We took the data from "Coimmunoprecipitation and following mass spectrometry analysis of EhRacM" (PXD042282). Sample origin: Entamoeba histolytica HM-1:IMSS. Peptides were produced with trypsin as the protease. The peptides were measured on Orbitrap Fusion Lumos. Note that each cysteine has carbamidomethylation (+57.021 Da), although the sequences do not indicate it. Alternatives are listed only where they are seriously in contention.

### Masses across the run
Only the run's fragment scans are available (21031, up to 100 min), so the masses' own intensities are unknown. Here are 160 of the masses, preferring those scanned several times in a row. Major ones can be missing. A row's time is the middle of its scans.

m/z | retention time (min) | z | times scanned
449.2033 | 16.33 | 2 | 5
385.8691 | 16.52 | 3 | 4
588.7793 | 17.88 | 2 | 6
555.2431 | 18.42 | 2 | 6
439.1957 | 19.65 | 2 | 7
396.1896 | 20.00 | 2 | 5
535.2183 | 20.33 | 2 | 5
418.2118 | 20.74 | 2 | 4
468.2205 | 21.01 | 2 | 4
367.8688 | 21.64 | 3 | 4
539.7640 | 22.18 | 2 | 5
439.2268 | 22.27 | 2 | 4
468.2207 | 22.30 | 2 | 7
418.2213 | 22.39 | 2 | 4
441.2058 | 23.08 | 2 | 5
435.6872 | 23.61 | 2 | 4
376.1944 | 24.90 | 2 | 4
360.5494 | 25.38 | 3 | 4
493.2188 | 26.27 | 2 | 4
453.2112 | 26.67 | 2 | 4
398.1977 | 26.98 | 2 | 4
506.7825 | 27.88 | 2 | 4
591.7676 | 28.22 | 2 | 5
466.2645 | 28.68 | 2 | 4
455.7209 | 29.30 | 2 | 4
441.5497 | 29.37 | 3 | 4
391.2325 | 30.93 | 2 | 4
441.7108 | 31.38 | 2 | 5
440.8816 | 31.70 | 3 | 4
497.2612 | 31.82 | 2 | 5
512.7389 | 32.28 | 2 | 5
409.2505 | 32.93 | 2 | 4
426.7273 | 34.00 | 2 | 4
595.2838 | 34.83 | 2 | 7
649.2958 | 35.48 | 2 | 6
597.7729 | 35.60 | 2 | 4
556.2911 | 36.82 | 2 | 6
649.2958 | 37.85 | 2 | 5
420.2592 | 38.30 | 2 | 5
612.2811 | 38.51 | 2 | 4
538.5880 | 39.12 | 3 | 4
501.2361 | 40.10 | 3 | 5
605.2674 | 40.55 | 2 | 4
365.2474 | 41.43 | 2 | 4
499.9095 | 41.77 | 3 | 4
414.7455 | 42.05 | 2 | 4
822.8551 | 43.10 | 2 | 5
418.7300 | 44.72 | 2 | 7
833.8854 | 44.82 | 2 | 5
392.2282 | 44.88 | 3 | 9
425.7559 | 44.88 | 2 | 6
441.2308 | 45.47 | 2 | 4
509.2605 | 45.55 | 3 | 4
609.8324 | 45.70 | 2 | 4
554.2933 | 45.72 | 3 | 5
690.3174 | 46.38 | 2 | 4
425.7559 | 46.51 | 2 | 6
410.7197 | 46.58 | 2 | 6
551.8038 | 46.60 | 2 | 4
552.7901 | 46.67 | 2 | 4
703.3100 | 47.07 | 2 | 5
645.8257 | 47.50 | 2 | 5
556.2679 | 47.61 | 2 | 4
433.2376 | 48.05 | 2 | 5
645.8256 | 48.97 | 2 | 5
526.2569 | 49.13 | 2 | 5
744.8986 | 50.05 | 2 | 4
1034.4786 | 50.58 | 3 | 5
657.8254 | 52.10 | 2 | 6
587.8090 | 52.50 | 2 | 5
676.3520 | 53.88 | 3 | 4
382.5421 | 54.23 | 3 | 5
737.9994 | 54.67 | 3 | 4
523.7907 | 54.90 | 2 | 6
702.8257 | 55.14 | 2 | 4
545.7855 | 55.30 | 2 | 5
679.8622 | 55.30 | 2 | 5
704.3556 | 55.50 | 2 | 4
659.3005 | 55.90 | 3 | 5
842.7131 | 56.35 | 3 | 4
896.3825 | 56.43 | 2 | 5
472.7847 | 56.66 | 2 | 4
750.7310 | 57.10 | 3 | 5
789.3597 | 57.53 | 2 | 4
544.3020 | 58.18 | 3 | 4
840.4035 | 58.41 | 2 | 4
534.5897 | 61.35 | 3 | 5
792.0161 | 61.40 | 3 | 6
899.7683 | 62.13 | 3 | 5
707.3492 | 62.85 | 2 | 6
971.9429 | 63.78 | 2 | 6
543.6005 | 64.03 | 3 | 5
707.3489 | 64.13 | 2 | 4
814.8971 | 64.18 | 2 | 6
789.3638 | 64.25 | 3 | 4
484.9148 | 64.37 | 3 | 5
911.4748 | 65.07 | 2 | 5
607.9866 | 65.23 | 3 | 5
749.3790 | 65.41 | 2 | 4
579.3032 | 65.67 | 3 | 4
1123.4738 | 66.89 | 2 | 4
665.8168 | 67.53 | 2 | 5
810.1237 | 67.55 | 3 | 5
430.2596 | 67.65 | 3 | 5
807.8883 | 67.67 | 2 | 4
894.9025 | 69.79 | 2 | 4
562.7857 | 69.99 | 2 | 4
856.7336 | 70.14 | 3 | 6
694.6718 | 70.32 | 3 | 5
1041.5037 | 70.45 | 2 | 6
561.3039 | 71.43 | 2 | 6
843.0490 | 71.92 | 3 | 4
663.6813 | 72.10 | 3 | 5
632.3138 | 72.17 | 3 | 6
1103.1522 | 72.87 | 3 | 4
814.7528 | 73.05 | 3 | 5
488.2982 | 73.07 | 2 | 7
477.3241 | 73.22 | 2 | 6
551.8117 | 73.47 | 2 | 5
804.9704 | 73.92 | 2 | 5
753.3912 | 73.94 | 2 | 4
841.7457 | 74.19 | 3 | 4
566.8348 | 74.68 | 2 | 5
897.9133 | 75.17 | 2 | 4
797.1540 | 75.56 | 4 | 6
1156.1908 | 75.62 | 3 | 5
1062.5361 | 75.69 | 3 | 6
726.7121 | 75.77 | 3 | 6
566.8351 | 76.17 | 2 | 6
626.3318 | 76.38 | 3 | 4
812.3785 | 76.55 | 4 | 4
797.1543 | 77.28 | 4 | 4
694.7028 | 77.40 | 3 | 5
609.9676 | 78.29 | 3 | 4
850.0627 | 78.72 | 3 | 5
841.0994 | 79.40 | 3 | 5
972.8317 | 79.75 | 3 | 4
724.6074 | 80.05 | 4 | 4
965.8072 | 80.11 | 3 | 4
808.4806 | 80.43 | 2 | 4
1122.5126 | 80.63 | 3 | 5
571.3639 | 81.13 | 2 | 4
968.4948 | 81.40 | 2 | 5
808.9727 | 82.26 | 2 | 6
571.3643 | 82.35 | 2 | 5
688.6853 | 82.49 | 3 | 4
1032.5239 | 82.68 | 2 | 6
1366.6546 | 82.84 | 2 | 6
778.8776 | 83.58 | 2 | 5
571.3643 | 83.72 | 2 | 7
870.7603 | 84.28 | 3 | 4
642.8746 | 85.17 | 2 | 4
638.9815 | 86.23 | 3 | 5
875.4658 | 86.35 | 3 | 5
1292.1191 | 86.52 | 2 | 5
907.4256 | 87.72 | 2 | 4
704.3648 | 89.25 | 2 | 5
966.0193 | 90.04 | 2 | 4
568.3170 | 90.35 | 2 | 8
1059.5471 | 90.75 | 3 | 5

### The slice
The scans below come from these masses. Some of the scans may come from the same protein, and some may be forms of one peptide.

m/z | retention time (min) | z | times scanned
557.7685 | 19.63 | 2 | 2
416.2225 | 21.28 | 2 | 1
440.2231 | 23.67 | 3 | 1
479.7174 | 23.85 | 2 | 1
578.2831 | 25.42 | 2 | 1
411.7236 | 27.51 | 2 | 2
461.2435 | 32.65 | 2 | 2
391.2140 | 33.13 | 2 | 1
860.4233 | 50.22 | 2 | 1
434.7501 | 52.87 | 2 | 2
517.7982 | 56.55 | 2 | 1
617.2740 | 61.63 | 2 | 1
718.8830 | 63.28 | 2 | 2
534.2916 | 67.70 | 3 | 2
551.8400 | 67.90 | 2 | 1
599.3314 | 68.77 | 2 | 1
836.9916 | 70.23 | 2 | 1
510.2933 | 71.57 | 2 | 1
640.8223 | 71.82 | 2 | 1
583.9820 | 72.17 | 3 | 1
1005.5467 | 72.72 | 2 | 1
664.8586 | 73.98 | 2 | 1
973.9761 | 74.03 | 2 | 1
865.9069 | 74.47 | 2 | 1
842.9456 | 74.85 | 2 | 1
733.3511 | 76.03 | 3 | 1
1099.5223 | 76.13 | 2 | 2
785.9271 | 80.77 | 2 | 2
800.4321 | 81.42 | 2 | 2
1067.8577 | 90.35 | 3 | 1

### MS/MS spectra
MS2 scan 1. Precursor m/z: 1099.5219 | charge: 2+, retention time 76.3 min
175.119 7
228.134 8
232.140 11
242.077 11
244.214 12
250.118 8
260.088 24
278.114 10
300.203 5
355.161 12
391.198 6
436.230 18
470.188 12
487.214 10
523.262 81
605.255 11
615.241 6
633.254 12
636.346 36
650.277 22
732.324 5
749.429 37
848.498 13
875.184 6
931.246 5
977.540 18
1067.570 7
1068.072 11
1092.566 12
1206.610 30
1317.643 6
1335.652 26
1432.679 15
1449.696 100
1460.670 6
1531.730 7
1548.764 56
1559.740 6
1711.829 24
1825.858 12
Call: DGSLNYVNENDEVLISGFGR (high, 99%)
Protein: 40S ribosomal protein S23, putative (EHI_020310, C4M5B7)
Annotated peaks: 175.119 y1, 228.134 internal LN, 232.140 y2, 242.077 b3-18, 250.118 internal NY-28, 260.088 b3, 278.114 internal NY, 355.161 b4-18, 391.198 internal LNY, 436.230 y4, 470.188 b5-17, 487.214 b5, 523.262 y5, 633.254 b6-17, 636.346 y6, 650.277 b6, 732.324 b7-17, 749.429 y7, 848.498 y8, 977.540 y9, 1092.566 y10, 1206.610 y11, 1317.643 y12-18, 1335.652 y12, 1432.679 y13-17, 1449.696 y13, 1531.730 y14-17, 1548.764 y14, 1711.829 y15, 1825.858 y16

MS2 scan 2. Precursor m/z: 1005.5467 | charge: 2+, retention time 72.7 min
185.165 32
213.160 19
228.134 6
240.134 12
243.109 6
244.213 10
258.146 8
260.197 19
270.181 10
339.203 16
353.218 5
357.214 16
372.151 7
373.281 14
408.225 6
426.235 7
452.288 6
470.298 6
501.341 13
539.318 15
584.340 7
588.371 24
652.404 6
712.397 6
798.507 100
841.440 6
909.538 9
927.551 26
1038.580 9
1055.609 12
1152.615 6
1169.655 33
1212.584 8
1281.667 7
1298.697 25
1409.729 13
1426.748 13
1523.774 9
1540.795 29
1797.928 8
Call: VIGSLNQENQEPLSQLLK (high, 99%)
Protein: Uncharacterized protein (EHI_064620, C4M0C8)
Annotated peaks: 185.165 a2, 213.160 b2, 228.134 internal LN, 240.134 internal IGS-18, 243.109 internal NQ, 258.146 internal IGS, 260.197 y2, 270.181 b3, 339.203 b4-18, 357.214 b4, 372.151 internal NQE, 373.281 y3, 426.235 internal PLSQ, 452.288 b5-18, 470.298 b5, 501.341 y4, 539.318 internal PLSQL, 584.340 b6, 588.371 y5, 652.404 internal PLSQLL, 712.397 b7, 798.507 y7, 841.440 b8, 909.538 y8-18, 927.551 y8, 1038.580 y9-17, 1055.609 y9, 1152.615 y10-17, 1169.655 y10, 1212.584 b11, 1281.667 y11-17, 1298.697 y11, 1409.729 y12-17, 1426.748 y12, 1523.774 y13-17, 1540.795 y13, 1797.928 y16

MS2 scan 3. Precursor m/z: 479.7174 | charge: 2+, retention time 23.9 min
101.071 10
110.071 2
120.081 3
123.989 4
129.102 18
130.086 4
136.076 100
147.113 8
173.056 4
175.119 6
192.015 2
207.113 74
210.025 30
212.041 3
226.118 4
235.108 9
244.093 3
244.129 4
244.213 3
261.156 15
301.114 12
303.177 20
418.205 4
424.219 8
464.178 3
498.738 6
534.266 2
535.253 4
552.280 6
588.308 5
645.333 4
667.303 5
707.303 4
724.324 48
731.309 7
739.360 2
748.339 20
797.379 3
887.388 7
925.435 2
Call: AYGDQYNK (high, 99%)
Protein: Small ribosomal subunit protein eS19 (RPS19, O15631)
Annotated peaks: 101.071 imm(Q), 129.102 y1-18, 130.086 y1-17, 136.076 imm(Y), 147.113 y1, 173.056 internal GD, 207.113 a2, 235.108 b2, 244.093 internal DQ, 244.129 y2-17, 261.156 y2, 301.114 internal GDQ, 424.219 y3, 464.178 internal YGDQ, 534.266 y4-18, 535.253 y4-17, 552.280 y4, 667.303 y5, 707.303 y6-17, 724.324 y6, 887.388 y7

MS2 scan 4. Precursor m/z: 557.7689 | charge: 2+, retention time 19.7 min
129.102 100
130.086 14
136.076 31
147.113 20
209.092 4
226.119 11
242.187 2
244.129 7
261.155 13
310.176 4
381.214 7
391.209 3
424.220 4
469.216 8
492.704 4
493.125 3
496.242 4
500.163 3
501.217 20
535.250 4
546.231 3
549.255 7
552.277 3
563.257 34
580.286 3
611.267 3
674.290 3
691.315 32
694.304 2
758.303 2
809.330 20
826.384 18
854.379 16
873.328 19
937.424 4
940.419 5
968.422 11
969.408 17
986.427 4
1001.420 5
Compared with scan 3, the neutral mass is about 156.10 Da heavier. Recurring here: that scan's y1, y2, y3 and y4. Moved by the same mass: scan 3's b2 to 391.209 (b3 here).
Call: RAYGDQYNK (high, 99%)
Protein: Small ribosomal subunit protein eS19 (RPS19, O15631)
Annotated peaks: 129.102 y1-18, 130.086 y1-17, 136.076 imm(Y), 147.113 y1, 244.129 y2-17, 261.155 y2, 391.209 b3, 424.220 y3, 535.250 y4-17, 546.231 b5-17, 549.255 precursor-17^2, 552.277 y4, 563.257 b5, 674.290 b6-17, 691.315 b6, 826.384 a7, 854.379 b7, 940.419 y8-18, 968.422 b8
Likely also present: IKDM[Oxidation]DDAYK (2+), giving 242.187 b2, 310.176 y2, 381.214 y3, 496.242 y4, 611.267 y5, 758.303 y6, 873.328 y7, 1001.420 y8

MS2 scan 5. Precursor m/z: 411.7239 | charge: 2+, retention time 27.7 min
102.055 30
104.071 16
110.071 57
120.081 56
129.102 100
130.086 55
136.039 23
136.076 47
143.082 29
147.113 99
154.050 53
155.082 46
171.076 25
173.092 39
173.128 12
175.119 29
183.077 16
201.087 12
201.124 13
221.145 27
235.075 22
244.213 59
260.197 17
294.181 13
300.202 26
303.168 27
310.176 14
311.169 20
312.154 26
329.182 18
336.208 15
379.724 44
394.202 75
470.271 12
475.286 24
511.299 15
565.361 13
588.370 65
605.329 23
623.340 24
Call: SM[Oxidation]LNTIK (high, 99%)
Protein: CAAX amino terminal protease family (EHI_194580, C4LZW9)
Annotated peaks: 129.102 y1-18, 130.086 y1-17, 147.113 y1, 171.076 b2-64, 235.075 b2, 260.197 y2, 311.169 internal LNT-18, 329.182 internal LNT, 379.724 precursor-64^2, 475.286 y4, 588.370 y5

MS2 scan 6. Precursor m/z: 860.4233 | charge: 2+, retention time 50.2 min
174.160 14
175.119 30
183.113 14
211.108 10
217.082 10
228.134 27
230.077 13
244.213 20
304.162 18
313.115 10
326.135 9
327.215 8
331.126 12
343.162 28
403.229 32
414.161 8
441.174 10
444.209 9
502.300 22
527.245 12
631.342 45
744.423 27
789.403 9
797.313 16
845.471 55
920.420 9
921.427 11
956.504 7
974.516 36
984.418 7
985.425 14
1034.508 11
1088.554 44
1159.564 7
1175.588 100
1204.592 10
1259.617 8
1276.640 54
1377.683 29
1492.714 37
Call: LNDTTSNETIEVVER (high, 99%)
Protein: Uncharacterized protein (EHI_064620, C4M0C8)
Annotated peaks: 175.119 y1, 211.108 b2-17, 217.082 internal DT, 228.134 b2, 230.077 internal ND, 304.162 y2, 313.115 internal NDT-18, 326.135 b3-17, 331.126 internal NDT, 343.162 b3, 403.229 y3, 444.209 b4, 502.300 y4, 527.245 b5-18, 631.342 y5, 744.423 y6, 845.471 y7, 956.504 y8-18, 974.516 y8, 1088.554 y9, 1175.588 y10, 1259.617 y11-17, 1276.640 y11, 1377.683 y12, 1492.714 y13

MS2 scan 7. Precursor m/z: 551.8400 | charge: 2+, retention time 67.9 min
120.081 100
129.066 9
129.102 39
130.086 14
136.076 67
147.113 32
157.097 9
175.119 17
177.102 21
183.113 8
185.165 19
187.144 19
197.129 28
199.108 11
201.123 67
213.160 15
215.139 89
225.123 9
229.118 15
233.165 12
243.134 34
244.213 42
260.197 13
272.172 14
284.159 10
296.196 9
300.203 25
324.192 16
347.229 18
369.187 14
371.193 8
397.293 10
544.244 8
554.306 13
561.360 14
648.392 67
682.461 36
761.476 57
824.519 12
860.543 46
Call: EIVLSTLSLK (high, 99%)
Protein: Uncharacterized protein (EHI_064620, C4M0C8)
Annotated peaks: 129.102 y1-18, 130.086 y1-17, 147.113 y1, 215.139 a2, 225.123 b2-18, 243.134 b2, 260.197 y2, 324.192 b3-18, 347.229 y3, 561.360 y5, 648.392 y6, 761.476 y7, 860.543 y8

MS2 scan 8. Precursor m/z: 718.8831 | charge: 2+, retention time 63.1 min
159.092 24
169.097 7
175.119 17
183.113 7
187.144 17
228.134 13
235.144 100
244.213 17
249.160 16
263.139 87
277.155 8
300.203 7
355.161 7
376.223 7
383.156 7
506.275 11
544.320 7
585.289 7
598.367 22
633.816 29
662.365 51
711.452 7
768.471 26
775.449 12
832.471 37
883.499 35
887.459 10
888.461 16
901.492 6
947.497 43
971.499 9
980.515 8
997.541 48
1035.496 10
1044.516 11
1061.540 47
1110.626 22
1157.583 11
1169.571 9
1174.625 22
Call: VYLNN[Deamidated]GIGVM[Oxidation]ALR (high, 99%)
Protein: Small ribosomal subunit protein eS19 (RPS19, O15631)
Annotated peaks: 175.119 y1, 228.134 internal LN, 235.144 a2, 249.160 internal YL-28, 263.139 b2, 277.155 internal YL, 376.223 b3, 506.275 y4, 598.367 y6-64, 662.365 y6, 711.452 y7-64, 768.471 y8-64, 775.449 y7, 832.471 y8, 883.499 y9-64, 947.497 y9, 997.541 y10-64, 1044.516 y10-17, 1061.540 y10, 1110.626 y11-64, 1174.625 y11

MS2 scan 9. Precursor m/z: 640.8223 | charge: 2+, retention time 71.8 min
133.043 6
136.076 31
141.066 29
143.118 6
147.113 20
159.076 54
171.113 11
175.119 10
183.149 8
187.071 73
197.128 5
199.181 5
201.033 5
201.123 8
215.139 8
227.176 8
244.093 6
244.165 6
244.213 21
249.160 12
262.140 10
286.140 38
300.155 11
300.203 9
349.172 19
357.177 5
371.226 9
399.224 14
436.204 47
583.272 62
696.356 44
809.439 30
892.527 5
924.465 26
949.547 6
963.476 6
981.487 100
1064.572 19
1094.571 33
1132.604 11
Call: GELGDLLFSSDK (high, 99%)
Protein: Proteasome assembly chaperone 2 (EHI_040290, C4M2F8)
Annotated peaks: 143.118 internal LG-28, 147.113 y1, 159.076 a2, 171.113 internal LG, 187.071 b2, 199.181 internal LL-28, 227.176 internal LL, 262.140 y2, 286.140 internal LGD, 300.155 b3, 349.172 y3, 357.177 b4, 399.224 internal LGDL, 436.204 y4, 583.272 y5, 696.356 y6, 809.439 y7, 924.465 y8, 963.476 y9-18, 981.487 y9, 1094.571 y10

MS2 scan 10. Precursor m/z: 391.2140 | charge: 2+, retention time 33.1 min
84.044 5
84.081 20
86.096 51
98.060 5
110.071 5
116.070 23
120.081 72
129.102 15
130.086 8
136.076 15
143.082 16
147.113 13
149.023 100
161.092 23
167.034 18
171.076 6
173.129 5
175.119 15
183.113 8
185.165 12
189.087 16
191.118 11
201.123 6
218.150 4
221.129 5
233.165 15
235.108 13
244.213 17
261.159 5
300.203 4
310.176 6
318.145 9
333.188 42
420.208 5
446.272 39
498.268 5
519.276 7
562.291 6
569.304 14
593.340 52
Call: STFIASR (high, 99%)
Protein: Proteasome assembly chaperone 2 (EHI_040290, C4M2F8)
Annotated peaks: 86.096 imm(L/I), 120.081 imm(F), 161.092 a2, 171.076 b2-18, 175.119 y1, 189.087 b2, 233.165 internal FI-28, 261.159 internal FI, 318.145 b3-18, 333.188 y3, 446.272 y4, 593.340 y5

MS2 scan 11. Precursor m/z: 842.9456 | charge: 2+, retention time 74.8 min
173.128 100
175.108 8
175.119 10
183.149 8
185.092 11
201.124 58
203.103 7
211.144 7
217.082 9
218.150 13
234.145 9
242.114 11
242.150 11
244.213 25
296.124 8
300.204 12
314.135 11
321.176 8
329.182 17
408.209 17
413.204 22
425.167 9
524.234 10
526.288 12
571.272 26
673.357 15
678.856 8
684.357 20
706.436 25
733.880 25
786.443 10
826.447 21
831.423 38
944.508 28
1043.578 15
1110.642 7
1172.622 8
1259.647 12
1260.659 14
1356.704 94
Call: SLQPSEVIFLYSSSK (high, 99%)
Protein: Proteasome assembly chaperone 2 (EHI_040290, C4M2F8)
Annotated peaks: 173.128 a2, 185.092 internal PS, 201.124 b2, 217.082 internal SE, 234.145 y2, 242.150 internal LQ, 296.124 internal PSE-18, 314.135 internal PSE, 321.176 y3, 329.182 b3, 408.209 y4, 413.204 internal PSEV, 425.167 internal YSSS, 526.288 internal PSEVI, 571.272 y5, 673.357 internal PSEVIF, 678.856 y12^2, 684.357 y6, 733.880 y13-18^2, 831.423 y7, 944.508 y8, 1043.578 y9, 1172.622 y10, 1259.647 y11, 1260.659 b11-17, 1356.704 y12

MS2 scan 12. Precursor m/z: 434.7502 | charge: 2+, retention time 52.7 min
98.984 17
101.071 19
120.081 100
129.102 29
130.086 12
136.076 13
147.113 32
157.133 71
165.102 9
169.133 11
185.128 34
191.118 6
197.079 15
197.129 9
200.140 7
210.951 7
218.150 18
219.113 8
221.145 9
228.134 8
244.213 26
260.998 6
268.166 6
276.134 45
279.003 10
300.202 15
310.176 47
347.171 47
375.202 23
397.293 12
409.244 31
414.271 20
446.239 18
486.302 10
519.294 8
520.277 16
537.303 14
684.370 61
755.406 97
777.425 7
Call: IAFQVYK (high, 99%)
Protein: Small ribosomal subunit protein eS19 (RPS19, O15631)
Annotated peaks: 101.071 imm(Q), 120.081 imm(F), 129.102 y1-18, 130.086 y1-17, 136.076 imm(Y), 147.113 y1, 157.133 a2, 185.128 b2, 191.118 internal AF-28, 200.140 internal QV-28, 219.113 internal AF, 228.134 internal QV, 276.134 internal FQ, 310.176 y2, 347.171 internal AFQ, 375.202 internal FQV, 409.244 y3, 446.239 internal AFQV, 519.294 y4-18, 520.277 y4-17, 537.303 y4, 684.370 y5, 755.406 y6

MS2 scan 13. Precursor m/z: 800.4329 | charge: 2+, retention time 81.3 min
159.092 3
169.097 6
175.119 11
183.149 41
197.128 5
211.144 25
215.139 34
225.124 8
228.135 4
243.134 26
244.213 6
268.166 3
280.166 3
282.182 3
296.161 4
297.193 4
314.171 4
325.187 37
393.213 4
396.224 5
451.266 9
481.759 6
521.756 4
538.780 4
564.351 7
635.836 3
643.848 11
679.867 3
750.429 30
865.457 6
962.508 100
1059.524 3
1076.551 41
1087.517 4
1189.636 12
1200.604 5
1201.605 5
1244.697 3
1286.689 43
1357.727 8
Call: ELAPLNPDWIYIR (high, 99%)
Protein: Small ribosomal subunit protein eS19 (RPS19, O15631)
Annotated peaks: 159.092 imm(W), 169.097 internal AP, 175.119 y1, 183.149 internal PL-28, 211.144 internal PL, 215.139 a2, 225.124 b2-18, 228.135 internal LN, 243.134 b2, 282.182 internal LAP, 296.161 b3-18, 314.171 b3, 325.187 internal PLN, 393.213 b4-18, 396.224 internal APLN, 451.266 y3, 481.759 y7^2, 538.780 y8^2, 564.351 y4, 643.848 y10^2, 750.429 y5, 865.457 y6, 962.508 y7, 1059.524 y8-17, 1076.551 y8, 1189.636 y9, 1286.689 y10, 1357.727 y11

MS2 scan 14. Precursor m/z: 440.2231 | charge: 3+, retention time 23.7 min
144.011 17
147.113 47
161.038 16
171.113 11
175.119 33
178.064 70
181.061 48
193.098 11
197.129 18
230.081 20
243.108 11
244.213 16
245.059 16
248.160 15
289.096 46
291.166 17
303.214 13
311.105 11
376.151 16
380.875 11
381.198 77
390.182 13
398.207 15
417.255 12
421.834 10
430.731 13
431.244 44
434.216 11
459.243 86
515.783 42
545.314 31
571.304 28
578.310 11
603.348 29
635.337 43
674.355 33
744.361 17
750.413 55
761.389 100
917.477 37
Call: CQIGVSEQNKR (high, 99%)
Protein: F-actin-capping protein subunit beta (EHI_005020, C4M096)
Annotated peaks: 171.113 internal IG, 175.119 y1, 243.108 internal QN, 289.096 b2, 303.214 y2, 381.198 y6^2, 417.255 y3, 430.731 y7^2, 434.216 precursor-18^3, 459.243 y8^2, 515.783 y9^2, 545.314 y4, 571.304 y10-17^2, 674.355 y5, 744.361 y6-17, 761.389 y6, 917.477 y8

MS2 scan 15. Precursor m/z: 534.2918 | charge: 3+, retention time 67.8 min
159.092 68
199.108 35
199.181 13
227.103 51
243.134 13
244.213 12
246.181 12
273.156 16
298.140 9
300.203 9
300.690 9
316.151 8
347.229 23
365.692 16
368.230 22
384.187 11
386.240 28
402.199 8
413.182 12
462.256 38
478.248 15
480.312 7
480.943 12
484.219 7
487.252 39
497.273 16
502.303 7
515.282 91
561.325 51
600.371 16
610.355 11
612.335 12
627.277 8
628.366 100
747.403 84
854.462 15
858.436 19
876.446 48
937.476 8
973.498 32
Call: SGKLEIPEWVDTVK (high, 99%)
Protein: Small ribosomal subunit protein eS19 (RPS19, O15631)
Annotated peaks: 159.092 imm(W), 199.108 internal PE-28, 227.103 internal PE, 243.134 internal LE, 246.181 y2, 273.156 b3, 298.140 internal VDT-18, 316.151 internal VDT, 347.229 y3, 365.692 y6-17^2, 368.230 b4-18, 386.240 b4, 413.182 internal PEW, 462.256 y4, 478.248 y8-18^2, 487.252 y8^2, 497.273 b5-18, 515.282 b5, 561.325 y5, 600.371 a6, 610.355 b6-18, 627.277 internal PEWVD, 628.366 b6, 747.403 y6, 854.462 b8, 858.436 y7-18, 876.446 y7, 973.498 y8

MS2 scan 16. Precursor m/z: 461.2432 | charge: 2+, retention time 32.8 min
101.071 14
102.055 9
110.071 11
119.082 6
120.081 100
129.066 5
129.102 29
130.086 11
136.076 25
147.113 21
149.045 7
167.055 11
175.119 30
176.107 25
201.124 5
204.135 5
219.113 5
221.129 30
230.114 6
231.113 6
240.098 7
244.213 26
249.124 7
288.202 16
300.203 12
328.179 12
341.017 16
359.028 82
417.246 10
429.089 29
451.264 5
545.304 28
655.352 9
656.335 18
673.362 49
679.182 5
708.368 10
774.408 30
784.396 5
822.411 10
Call: FTQQELR (high, 98%)
Protein: Uncharacterized protein (EHI_064620, C4M0C8)
Annotated peaks: 101.071 imm(Q), 102.055 imm(E), 120.081 imm(F), 175.119 y1, 221.129 a2, 230.114 internal TQ, 231.113 b2-18, 249.124 b2, 288.202 y2, 328.179 y5-18^2, 417.246 y3, 545.304 y4, 655.352 y5-18, 656.335 y5-17, 673.362 y5, 774.408 y6

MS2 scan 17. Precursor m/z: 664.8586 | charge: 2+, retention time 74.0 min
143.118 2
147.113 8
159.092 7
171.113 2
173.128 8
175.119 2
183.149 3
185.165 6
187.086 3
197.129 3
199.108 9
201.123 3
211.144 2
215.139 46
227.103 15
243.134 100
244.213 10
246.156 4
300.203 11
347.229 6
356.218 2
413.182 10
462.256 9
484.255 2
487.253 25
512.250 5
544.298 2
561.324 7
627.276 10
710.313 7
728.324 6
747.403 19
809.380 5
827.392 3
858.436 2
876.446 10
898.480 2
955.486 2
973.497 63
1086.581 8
Compared with scan 15, the neutral mass is about 272.15 Da lighter. Shared peaks include scan 15's y3, y4, y5, y6, y7, y8 and y8^2. Shifted by that mass: scan 15's b5 to 243.134 (b2 here), b6 to 356.218 (b3 here).
Call: LEIPEWVDTVK (high, 99%)
Protein: Small ribosomal subunit protein eS19 (RPS19, O15631)
Annotated peaks: 147.113 y1, 159.092 imm(W), 173.128 internal TV-28, 183.149 internal IP-28, 199.108 internal PE-28, 201.123 internal TV, 211.144 internal IP, 215.139 a2, 227.103 internal PE, 243.134 b2, 347.229 y3, 356.218 b3, 413.182 internal PEW, 462.256 y4, 487.253 y8^2, 512.250 internal PEWV, 544.298 y5-17, 561.324 y5, 627.276 internal PEWVD, 728.324 internal PEWVDT, 747.403 y6, 858.436 y7-18, 876.446 y7, 955.486 y8-18, 973.497 y8, 1086.581 y9

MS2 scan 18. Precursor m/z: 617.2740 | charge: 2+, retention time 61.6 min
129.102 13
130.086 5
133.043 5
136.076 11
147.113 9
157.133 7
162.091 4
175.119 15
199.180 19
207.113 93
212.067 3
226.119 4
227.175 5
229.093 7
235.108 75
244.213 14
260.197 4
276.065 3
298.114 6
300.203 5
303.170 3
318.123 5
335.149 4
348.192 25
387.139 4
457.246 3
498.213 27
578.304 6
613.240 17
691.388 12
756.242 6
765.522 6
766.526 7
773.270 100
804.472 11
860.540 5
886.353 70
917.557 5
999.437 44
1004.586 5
Call: SFLICDYCR (high, 99%)
Protein: F-actin-capping protein subunit beta (EHI_005020, C4M096)
Annotated peaks: 133.043 imm(C(cam)), 136.076 imm(Y), 175.119 y1, 199.180 internal LI-28, 207.113 a2, 227.175 internal LI, 235.108 b2, 276.065 internal CD, 298.114 y4-18^2, 318.123 y2-17, 335.149 y2, 348.192 b3, 387.139 y5^2, 498.213 y3, 613.240 y4, 756.242 y5-17, 773.270 y5, 886.353 y6, 999.437 y7

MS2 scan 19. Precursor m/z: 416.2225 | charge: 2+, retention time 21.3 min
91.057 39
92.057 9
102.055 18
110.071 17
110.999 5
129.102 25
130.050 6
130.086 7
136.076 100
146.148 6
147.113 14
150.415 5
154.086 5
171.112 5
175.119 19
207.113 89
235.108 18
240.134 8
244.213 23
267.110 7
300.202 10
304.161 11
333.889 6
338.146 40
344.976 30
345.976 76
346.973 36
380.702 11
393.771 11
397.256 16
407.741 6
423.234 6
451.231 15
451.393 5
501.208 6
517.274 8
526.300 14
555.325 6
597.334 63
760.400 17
Call: AYAEHLK (high, 99%)
Protein: Small ribosomal subunit protein eS19 (RPS19, O15631)
Annotated peaks: 102.055 imm(E), 110.071 imm(H), 129.102 y1-18, 130.086 y1-17, 136.076 imm(Y), 147.113 y1, 207.113 a2, 235.108 b2, 267.110 internal EH, 338.146 internal AEH, 380.702 y6^2, 397.256 y3, 451.231 internal AEHL, 501.208 internal YAEH, 526.300 y4, 597.334 y5, 760.400 y6

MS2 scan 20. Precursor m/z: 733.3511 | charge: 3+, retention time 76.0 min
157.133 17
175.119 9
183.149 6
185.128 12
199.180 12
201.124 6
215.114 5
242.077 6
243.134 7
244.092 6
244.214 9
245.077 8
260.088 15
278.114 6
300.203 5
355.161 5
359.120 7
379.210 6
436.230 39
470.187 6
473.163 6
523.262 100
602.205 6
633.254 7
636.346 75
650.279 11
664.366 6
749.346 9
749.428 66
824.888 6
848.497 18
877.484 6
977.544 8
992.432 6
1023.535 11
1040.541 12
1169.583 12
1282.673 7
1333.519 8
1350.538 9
Same neutral mass as scan 1, in a different charge state and at about the same time. Recurring here: scan 1's b6, y1, y4, y5, y6, y7, y8 and y9.
Call: DGSLNYVNENDEVLISGFGR (high, 99%)
Protein: 40S ribosomal protein S23, putative (EHI_020310, C4M5B7)
Annotated peaks: 175.119 y1, 201.124 internal SL, 215.114 y2-17, 242.077 b3-18, 244.092 internal NE, 245.077 internal DE, 260.088 b3, 278.114 internal NY, 355.161 b4-18, 359.120 internal END, 379.210 y3, 436.230 y4, 470.187 b5-17, 473.163 internal NEND, 523.262 y5, 633.254 b6-17, 636.346 y6, 650.279 b6, 749.346 b7, 749.428 y7, 848.497 y8, 977.544 y9, 992.432 b9, 1333.519 b12-17, 1350.538 b12
Likely also present: AIIEYNVLEQFK (2+), giving 185.128 b2, 664.366 y5, 1040.541 y8, 1169.583 y9, 1282.673 y10

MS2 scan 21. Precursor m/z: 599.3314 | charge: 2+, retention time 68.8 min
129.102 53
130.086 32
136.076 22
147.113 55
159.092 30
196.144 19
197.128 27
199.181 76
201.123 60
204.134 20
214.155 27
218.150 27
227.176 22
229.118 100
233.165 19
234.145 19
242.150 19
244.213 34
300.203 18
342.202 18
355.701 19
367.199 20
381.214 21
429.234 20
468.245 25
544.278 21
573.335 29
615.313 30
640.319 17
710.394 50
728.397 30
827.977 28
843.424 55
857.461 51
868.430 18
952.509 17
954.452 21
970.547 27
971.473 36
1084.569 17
Call: QILDAIYFSK (fairly high, 95%)
Protein: F-actin-capping protein subunit beta (EHI_005020, C4M096)
Annotated peaks: 129.102 y1-18, 130.086 y1-17, 136.076 imm(Y), 147.113 y1, 214.155 a2, 234.145 y2, 242.150 b2, 342.202 internal ILD, 355.701 y6-18^2, 381.214 y3, 544.278 y4, 710.394 y6-18, 728.397 y6, 843.424 y7
Likely also present: ILQDIFTYGK (2+), giving 204.134 y2, 227.176 b2, 367.199 y3, 468.245 y4, 615.313 y5, 1084.569 y9

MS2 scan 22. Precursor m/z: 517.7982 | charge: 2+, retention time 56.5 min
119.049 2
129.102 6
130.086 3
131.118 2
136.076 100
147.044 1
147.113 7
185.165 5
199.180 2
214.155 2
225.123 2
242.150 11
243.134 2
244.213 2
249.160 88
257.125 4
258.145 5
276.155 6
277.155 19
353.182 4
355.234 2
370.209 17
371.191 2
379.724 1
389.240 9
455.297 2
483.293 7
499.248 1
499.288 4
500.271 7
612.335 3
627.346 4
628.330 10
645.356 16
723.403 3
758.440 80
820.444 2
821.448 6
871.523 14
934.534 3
Call: YILQQLEK (high, 99%)
Protein: Small ribosomal subunit protein eS19 (RPS19, O15631)
Annotated peaks: 129.102 y1-18, 130.086 y1-17, 136.076 imm(Y), 147.113 y1, 214.155 internal LQ-28, 225.123 internal LE-18, 242.150 internal LQ, 243.134 internal LE, 249.160 a2, 257.125 internal QQ, 258.145 y2-18, 276.155 y2, 277.155 b2, 353.182 internal QLE-18, 355.234 internal ILQ, 370.209 internal LQQ, 371.191 internal QLE, 379.724 y6^2, 389.240 y3, 483.293 internal ILQQ, 499.248 internal QQLE, 499.288 y4-18, 500.271 y4-17, 627.346 y5-18, 628.330 y5-17, 645.356 y5, 758.440 y6, 871.523 y7

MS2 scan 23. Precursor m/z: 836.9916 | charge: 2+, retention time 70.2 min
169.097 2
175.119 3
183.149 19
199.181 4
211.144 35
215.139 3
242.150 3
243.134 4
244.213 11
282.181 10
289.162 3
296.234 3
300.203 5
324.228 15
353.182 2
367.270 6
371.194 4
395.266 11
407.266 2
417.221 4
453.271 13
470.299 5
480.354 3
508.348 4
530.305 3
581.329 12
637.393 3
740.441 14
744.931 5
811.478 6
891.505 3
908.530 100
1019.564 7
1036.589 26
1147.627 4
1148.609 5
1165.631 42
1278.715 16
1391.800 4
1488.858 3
Call: LAPLIEQPAPLLQNR (high, 99%)
Protein: Uncharacterized protein (EHI_064620, C4M0C8)
Annotated peaks: 169.097 internal AP, 175.119 y1, 183.149 internal PL-28, 211.144 internal PL, 215.139 internal IE-28, 242.150 internal LQ, 243.134 internal IE, 282.181 b3, 289.162 y2, 324.228 internal PLI, 353.182 internal IEQ-18, 367.270 a4, 371.194 internal IEQ, 395.266 b4, 417.221 y3, 453.271 internal PLIE, 480.354 a5, 508.348 b5, 530.305 y4, 581.329 internal PLIEQ, 637.393 b6, 740.441 y6, 744.931 y13^2, 811.478 y7, 891.505 y8-17, 908.530 y8, 1019.564 y9-17, 1036.589 y9, 1147.627 y10-18, 1148.609 y10-17, 1165.631 y10, 1278.715 y11, 1391.800 y12, 1488.858 y13

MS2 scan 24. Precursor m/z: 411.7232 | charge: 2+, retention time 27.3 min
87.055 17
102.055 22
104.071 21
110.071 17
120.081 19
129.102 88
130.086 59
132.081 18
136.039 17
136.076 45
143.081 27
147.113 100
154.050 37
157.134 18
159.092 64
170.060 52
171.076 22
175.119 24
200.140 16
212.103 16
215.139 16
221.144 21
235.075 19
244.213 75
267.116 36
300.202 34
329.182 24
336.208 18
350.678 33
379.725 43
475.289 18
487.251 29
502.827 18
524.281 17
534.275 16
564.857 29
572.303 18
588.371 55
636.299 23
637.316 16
Same precursor as scan 5 and at about the same time. Shared peaks include that scan's b2, y1, y4 and y5.
Call: SM[Oxidation]LNTIK (fairly high, 95%)
Protein: CAAX amino terminal protease family (EHI_194580, C4LZW9)
Annotated peaks: 87.055 imm(N), 129.102 y1-18, 130.086 y1-17, 147.113 y1, 171.076 b2-64, 235.075 b2, 329.182 internal LNT, 379.725 precursor-64^2, 475.289 y4, 588.371 y5

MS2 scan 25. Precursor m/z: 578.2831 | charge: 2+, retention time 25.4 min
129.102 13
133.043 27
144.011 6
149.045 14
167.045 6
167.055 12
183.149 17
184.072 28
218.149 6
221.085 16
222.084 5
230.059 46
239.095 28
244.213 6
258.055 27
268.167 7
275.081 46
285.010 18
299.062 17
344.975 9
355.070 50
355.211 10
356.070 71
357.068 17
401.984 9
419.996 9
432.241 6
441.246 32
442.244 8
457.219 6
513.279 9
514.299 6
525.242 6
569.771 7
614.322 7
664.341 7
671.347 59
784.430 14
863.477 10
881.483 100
Call: CNPLGTASHAK (high, 99%)
Protein: 40S ribosomal protein S23, putative (EHI_020310, C4M5B7)
Annotated peaks: 129.102 y1-18, 133.043 a1, 218.149 y2, 258.055 b2-17, 268.167 internal PLG, 275.081 b2, 355.211 y3, 432.241 y9-18^2, 441.246 y9^2, 442.244 y4, 513.279 y5, 569.771 precursor-17^2, 614.322 y6, 671.347 y7, 784.430 y8, 863.477 y9-18, 881.483 y9

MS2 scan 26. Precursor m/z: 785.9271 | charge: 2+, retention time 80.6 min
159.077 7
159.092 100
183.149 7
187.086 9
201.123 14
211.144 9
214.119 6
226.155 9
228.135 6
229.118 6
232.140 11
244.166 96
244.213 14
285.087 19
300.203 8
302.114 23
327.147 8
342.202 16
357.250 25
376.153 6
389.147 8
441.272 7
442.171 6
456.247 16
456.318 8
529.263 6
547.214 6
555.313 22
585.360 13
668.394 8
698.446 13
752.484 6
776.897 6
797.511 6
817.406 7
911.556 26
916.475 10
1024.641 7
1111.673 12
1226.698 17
Call: GTWDSINVIEVIPK (high, 99%)
Protein: F-actin-capping protein subunit beta (EHI_005020, C4M096)
Annotated peaks: 159.077 b2, 159.092 imm(W), 183.149 internal IP-28, 201.123 internal SI, 211.144 internal IP, 214.119 internal NV, 226.155 y2-18, 228.135 internal IN, 229.118 internal EV, 244.166 y2, 302.114 internal WD, 327.147 b3-18, 342.202 internal VIE, 357.250 y3, 389.147 internal WDS, 441.272 internal VIEV, 442.171 b4-18, 456.247 internal NVIE, 456.318 y4, 547.214 b5, 585.360 y5, 698.446 y6, 797.511 y7, 911.556 y8, 1024.641 y9, 1111.673 y10, 1226.698 y11

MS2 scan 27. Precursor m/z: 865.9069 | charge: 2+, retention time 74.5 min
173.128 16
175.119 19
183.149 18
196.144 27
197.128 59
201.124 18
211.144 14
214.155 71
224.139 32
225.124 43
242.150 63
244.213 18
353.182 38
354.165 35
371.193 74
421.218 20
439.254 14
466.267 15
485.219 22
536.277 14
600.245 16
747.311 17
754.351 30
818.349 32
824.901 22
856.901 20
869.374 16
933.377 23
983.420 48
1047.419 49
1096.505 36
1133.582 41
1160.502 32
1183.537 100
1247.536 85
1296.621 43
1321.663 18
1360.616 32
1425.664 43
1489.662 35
Call: QLEISLNDAFDM[Oxidation]YR (high, 99%)
Protein: F-actin-capping protein subunit beta (EHI_005020, C4M096)
Annotated peaks: 173.128 internal IS-28, 175.119 y1, 201.124 internal IS, 214.155 a2, 224.139 b2-18, 225.124 b2-17, 242.150 b2, 353.182 b3-18, 354.165 b3-17, 371.193 b3, 421.218 y3-64, 466.267 b4-18, 485.219 y3, 600.245 y4, 747.311 y5, 754.351 y6-64, 818.349 y6, 856.901 precursor-18^2, 869.374 y7-64, 933.377 y7, 983.420 y8-64, 1047.419 y8, 1096.505 y9-64, 1160.502 y9, 1183.537 y10-64, 1247.536 y10, 1296.621 y11-64, 1360.616 y11, 1425.664 y12-64, 1489.662 y12

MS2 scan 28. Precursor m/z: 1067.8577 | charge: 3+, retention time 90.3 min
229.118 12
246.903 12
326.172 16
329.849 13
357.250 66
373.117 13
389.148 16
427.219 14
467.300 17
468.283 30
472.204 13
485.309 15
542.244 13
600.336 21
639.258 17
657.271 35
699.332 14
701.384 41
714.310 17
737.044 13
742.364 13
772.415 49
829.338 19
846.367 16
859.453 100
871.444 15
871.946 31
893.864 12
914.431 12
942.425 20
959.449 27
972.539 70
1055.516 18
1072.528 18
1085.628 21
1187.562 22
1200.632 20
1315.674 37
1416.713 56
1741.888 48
Call: VEDNLQM[Oxidation]LIDLCPDLTDDLLSATDQPLK (high, 99%)
Protein: F-actin-capping protein subunit beta (EHI_005020, C4M096)
Annotated peaks: 229.118 b2, 326.172 internal PDL, 357.250 y3, 373.117 internal CPD, 389.148 internal DLC, 427.219 internal PDLT, 467.300 y4-18, 468.283 y4-17, 472.204 internal EDNL, 485.309 y4, 542.244 internal PDLTD, 600.336 y5, 657.271 internal PDLTDD, 699.332 b6, 701.384 y6, 772.415 y7, 829.338 b7-17, 846.367 b7, 859.453 y8, 871.444 y16^2, 942.425 b8-17, 959.449 b8, 972.539 y9, 1055.516 b9-17, 1072.528 b9, 1085.628 y10, 1187.562 b10, 1315.674 y12, 1416.713 y13, 1741.888 y16

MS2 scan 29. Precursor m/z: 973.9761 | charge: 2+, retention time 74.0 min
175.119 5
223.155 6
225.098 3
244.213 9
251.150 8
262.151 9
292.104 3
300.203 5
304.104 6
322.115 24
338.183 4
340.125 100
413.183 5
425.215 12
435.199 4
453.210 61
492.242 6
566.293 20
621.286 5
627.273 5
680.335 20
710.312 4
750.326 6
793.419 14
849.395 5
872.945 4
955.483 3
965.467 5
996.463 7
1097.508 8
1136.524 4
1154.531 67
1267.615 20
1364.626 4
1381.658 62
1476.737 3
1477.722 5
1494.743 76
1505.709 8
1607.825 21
Call: DSHIINIGTFVEETESR (high, 99%)
Protein: F-actin-capping protein subunit beta (EHI_005020, C4M096)
Annotated peaks: 175.119 y1, 223.155 internal HI-28, 225.098 internal SH, 251.150 internal HI, 262.151 y2, 322.115 b3-18, 338.183 internal SHI, 340.125 b3, 425.215 a4, 435.199 b4-18, 453.210 b4, 492.242 y4, 566.293 b5, 621.286 y5, 680.335 b6, 750.326 y6, 793.419 b7, 849.395 y7, 872.945 y15^2, 965.467 precursor-17^2, 996.463 y8, 1097.508 y9, 1136.524 y10-18, 1154.531 y10, 1267.615 y11, 1364.626 y12-17, 1381.658 y12, 1476.737 y13-18, 1477.722 y13-17, 1494.743 y13, 1607.825 y14

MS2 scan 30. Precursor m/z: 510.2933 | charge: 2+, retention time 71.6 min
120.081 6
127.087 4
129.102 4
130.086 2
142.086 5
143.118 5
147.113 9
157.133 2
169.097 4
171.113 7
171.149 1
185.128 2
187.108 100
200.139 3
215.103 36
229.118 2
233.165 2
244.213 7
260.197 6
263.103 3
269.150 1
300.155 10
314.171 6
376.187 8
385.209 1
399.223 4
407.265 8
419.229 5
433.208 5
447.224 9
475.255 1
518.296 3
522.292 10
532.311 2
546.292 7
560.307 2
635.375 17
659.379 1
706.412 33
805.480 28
Call: DVVAIDFIK (high, 99%)
Protein: Small ribosomal subunit protein eS19 (RPS19, O15631)
Annotated peaks: 120.081 imm(F), 129.102 y1-18, 130.086 y1-17, 143.118 internal VA-28, 147.113 y1, 157.133 internal AI-28, 171.113 internal VA, 185.128 internal AI, 187.108 a2, 215.103 b2, 229.118 internal ID, 260.197 y2, 263.103 internal DF, 300.155 internal AID, 314.171 b3, 376.187 internal IDF, 385.209 b4, 399.223 internal VAID, 407.265 y3, 447.224 internal AIDF, 522.292 y4, 635.375 y5, 706.412 y6, 805.480 y7

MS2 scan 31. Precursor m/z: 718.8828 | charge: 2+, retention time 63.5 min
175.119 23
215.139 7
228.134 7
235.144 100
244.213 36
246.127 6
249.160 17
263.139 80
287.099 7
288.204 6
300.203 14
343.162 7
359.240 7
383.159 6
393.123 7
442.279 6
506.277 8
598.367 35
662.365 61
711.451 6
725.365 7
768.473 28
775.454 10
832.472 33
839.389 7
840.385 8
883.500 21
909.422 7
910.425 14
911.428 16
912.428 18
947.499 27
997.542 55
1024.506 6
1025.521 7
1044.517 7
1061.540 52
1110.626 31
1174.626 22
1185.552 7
Same precursor as scan 8 and at about the same time. Recurring here: that scan's y1, y4, y6, y7, y8, y9, y10 and y11.
Call: VYLNN[Deamidated]GIGVM[Oxidation]ALR (high, 99%)
Protein: Small ribosomal subunit protein eS19 (RPS19, O15631)
Annotated peaks: 175.119 y1, 228.134 internal LN, 235.144 a2, 263.139 b2, 287.099 internal NN[Deamidated]G, 288.204 y2, 343.162 internal LNN[Deamidated], 359.240 y3, 442.279 y4-64, 506.277 y4, 598.367 y6-64, 662.365 y6, 711.451 y7-64, 768.473 y8-64, 775.454 y7, 832.472 y8, 883.500 y9-64, 947.499 y9, 997.542 y10-64, 1044.517 y10-17, 1061.540 y10, 1110.626 y11-64, 1174.626 y11

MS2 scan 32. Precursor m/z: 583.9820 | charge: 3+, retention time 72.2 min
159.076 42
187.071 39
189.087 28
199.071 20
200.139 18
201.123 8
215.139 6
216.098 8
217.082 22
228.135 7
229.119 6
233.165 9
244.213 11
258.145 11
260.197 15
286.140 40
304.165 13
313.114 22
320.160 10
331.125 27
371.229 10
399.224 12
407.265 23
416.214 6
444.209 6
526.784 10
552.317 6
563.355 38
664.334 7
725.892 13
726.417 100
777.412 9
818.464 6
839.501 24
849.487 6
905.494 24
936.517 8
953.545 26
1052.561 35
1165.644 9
Relative to scan 9, this peptide measures about 469.29 Da heavier. Recurring here: that scan's b2. Shifted by that mass: scan 9's y3 to 818.464 (y7 here), y4 to 905.494 (y8 here), y5 to 1052.561 (y9 here), y6 to 1165.644 (y10 here).
Call: GELGDLLFSSDKVIEK (fairly high, 90%)
Protein: Proteasome assembly chaperone 2 (EHI_040290, C4M2F8)
Annotated peaks: 159.076 a2, 187.071 b2, 258.145 y2-18, 286.140 internal LGD, 371.229 y3-18, 399.224 internal LGDL, 526.784 y9^2, 725.892 y13^2, 818.464 y7, 905.494 y8, 1052.561 y9, 1165.644 y10

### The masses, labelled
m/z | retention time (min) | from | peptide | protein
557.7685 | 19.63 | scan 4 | RAYGDQYNK | RPS19
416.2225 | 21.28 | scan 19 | AYAEHLK | RPS19
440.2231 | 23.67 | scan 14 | CQIGVSEQNKR | F-actin-capping protein subunit beta (C4M096)
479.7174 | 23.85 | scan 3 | AYGDQYNK | RPS19
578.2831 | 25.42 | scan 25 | CNPLGTASHAK | 40S ribosomal protein S23, putative (C4M5B7)
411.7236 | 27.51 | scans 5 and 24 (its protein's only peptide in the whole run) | SM[Oxidation]LNTIK | CAAX amino terminal protease family (C4LZW9) (rests on one peptide)
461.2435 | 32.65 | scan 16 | FTQQELR | Uncharacterized protein (C4M0C8)
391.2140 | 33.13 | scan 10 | STFIASR | Proteasome assembly chaperone 2 (C4M2F8)
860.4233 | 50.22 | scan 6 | LNDTTSNETIEVVER | Uncharacterized protein (C4M0C8)
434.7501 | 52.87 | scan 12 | IAFQVYK | RPS19
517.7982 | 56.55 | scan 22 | YILQQLEK | RPS19
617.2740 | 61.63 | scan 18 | SFLICDYCR | F-actin-capping protein subunit beta (C4M096)
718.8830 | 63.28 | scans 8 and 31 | VYLNN[Deamidated]GIGVM[Oxidation]ALR | RPS19
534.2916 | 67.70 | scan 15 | SGKLEIPEWVDTVK | RPS19
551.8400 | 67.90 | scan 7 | EIVLSTLSLK | Uncharacterized protein (C4M0C8)
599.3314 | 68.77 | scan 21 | QILDAIYFSK | F-actin-capping protein subunit beta (C4M096)
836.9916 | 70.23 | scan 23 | LAPLIEQPAPLLQNR | Uncharacterized protein (C4M0C8)
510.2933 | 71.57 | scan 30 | DVVAIDFIK | RPS19
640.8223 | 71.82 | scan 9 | GELGDLLFSSDK | Proteasome assembly chaperone 2 (C4M2F8)
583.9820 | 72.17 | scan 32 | GELGDLLFSSDKVIEK | Proteasome assembly chaperone 2 (C4M2F8)
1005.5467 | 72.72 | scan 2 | VIGSLNQENQEPLSQLLK | Uncharacterized protein (C4M0C8)
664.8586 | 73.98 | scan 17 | LEIPEWVDTVK | RPS19
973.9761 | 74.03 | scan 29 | DSHIINIGTFVEETESR | F-actin-capping protein subunit beta (C4M096)
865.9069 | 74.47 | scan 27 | QLEISLNDAFDM[Oxidation]YR | F-actin-capping protein subunit beta (C4M096)
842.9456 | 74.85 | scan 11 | SLQPSEVIFLYSSSK | Proteasome assembly chaperone 2 (C4M2F8)
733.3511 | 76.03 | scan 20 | DGSLNYVNENDEVLISGFGR | 40S ribosomal protein S23, putative (C4M5B7)
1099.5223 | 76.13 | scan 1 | DGSLNYVNENDEVLISGFGR | 40S ribosomal protein S23, putative (C4M5B7)
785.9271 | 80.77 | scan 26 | GTWDSINVIEVIPK | F-actin-capping protein subunit beta (C4M096)
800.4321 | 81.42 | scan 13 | ELAPLNPDWIYIR | RPS19
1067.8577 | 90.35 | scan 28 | VEDNLQM[Oxidation]LIDLCPDLTDDLLSATDQPLK | F-actin-capping protein subunit beta (C4M096)

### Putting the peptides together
- Scans 1, 20 and 25: 2 peptides of 40S ribosomal protein S23, putative (EHI_020310, C4M5B7). These scans cover residues 36-46 and 86-105 of its 141 residues.
- Scans 2, 6, 7, 16 and 23: 5 peptides of Uncharacterized protein (EHI_064620, C4M0C8). These scans cover residues 178-192, 214-228, 291-300, 399-416 and 497-503 of its 549 residues.
- Scans 3, 4, 8, 12, 13, 15, 17, 19, 22, 30 and 31: 10 peptides of Small ribosomal subunit protein eS19 (RPS19, O15631). These scans cover residues 9-24, 26-39, 45-57, 65-86, 103-110 and 134-140 of its 155 residues.
- Scans 9, 10, 11 and 32: 4 peptides of Proteasome assembly chaperone 2 (EHI_040290, C4M2F8). These scans cover residues 83-89 and 103-133 of its 208 residues.
- Scans 14, 18, 21, 26, 27, 28 and 29: 7 peptides of F-actin-capping protein subunit beta (EHI_005020, C4M096). These scans cover residues 22-49, 59-67, 96-109, 150-163, 210-226, 229-238 and 248-258 of its 276 residues.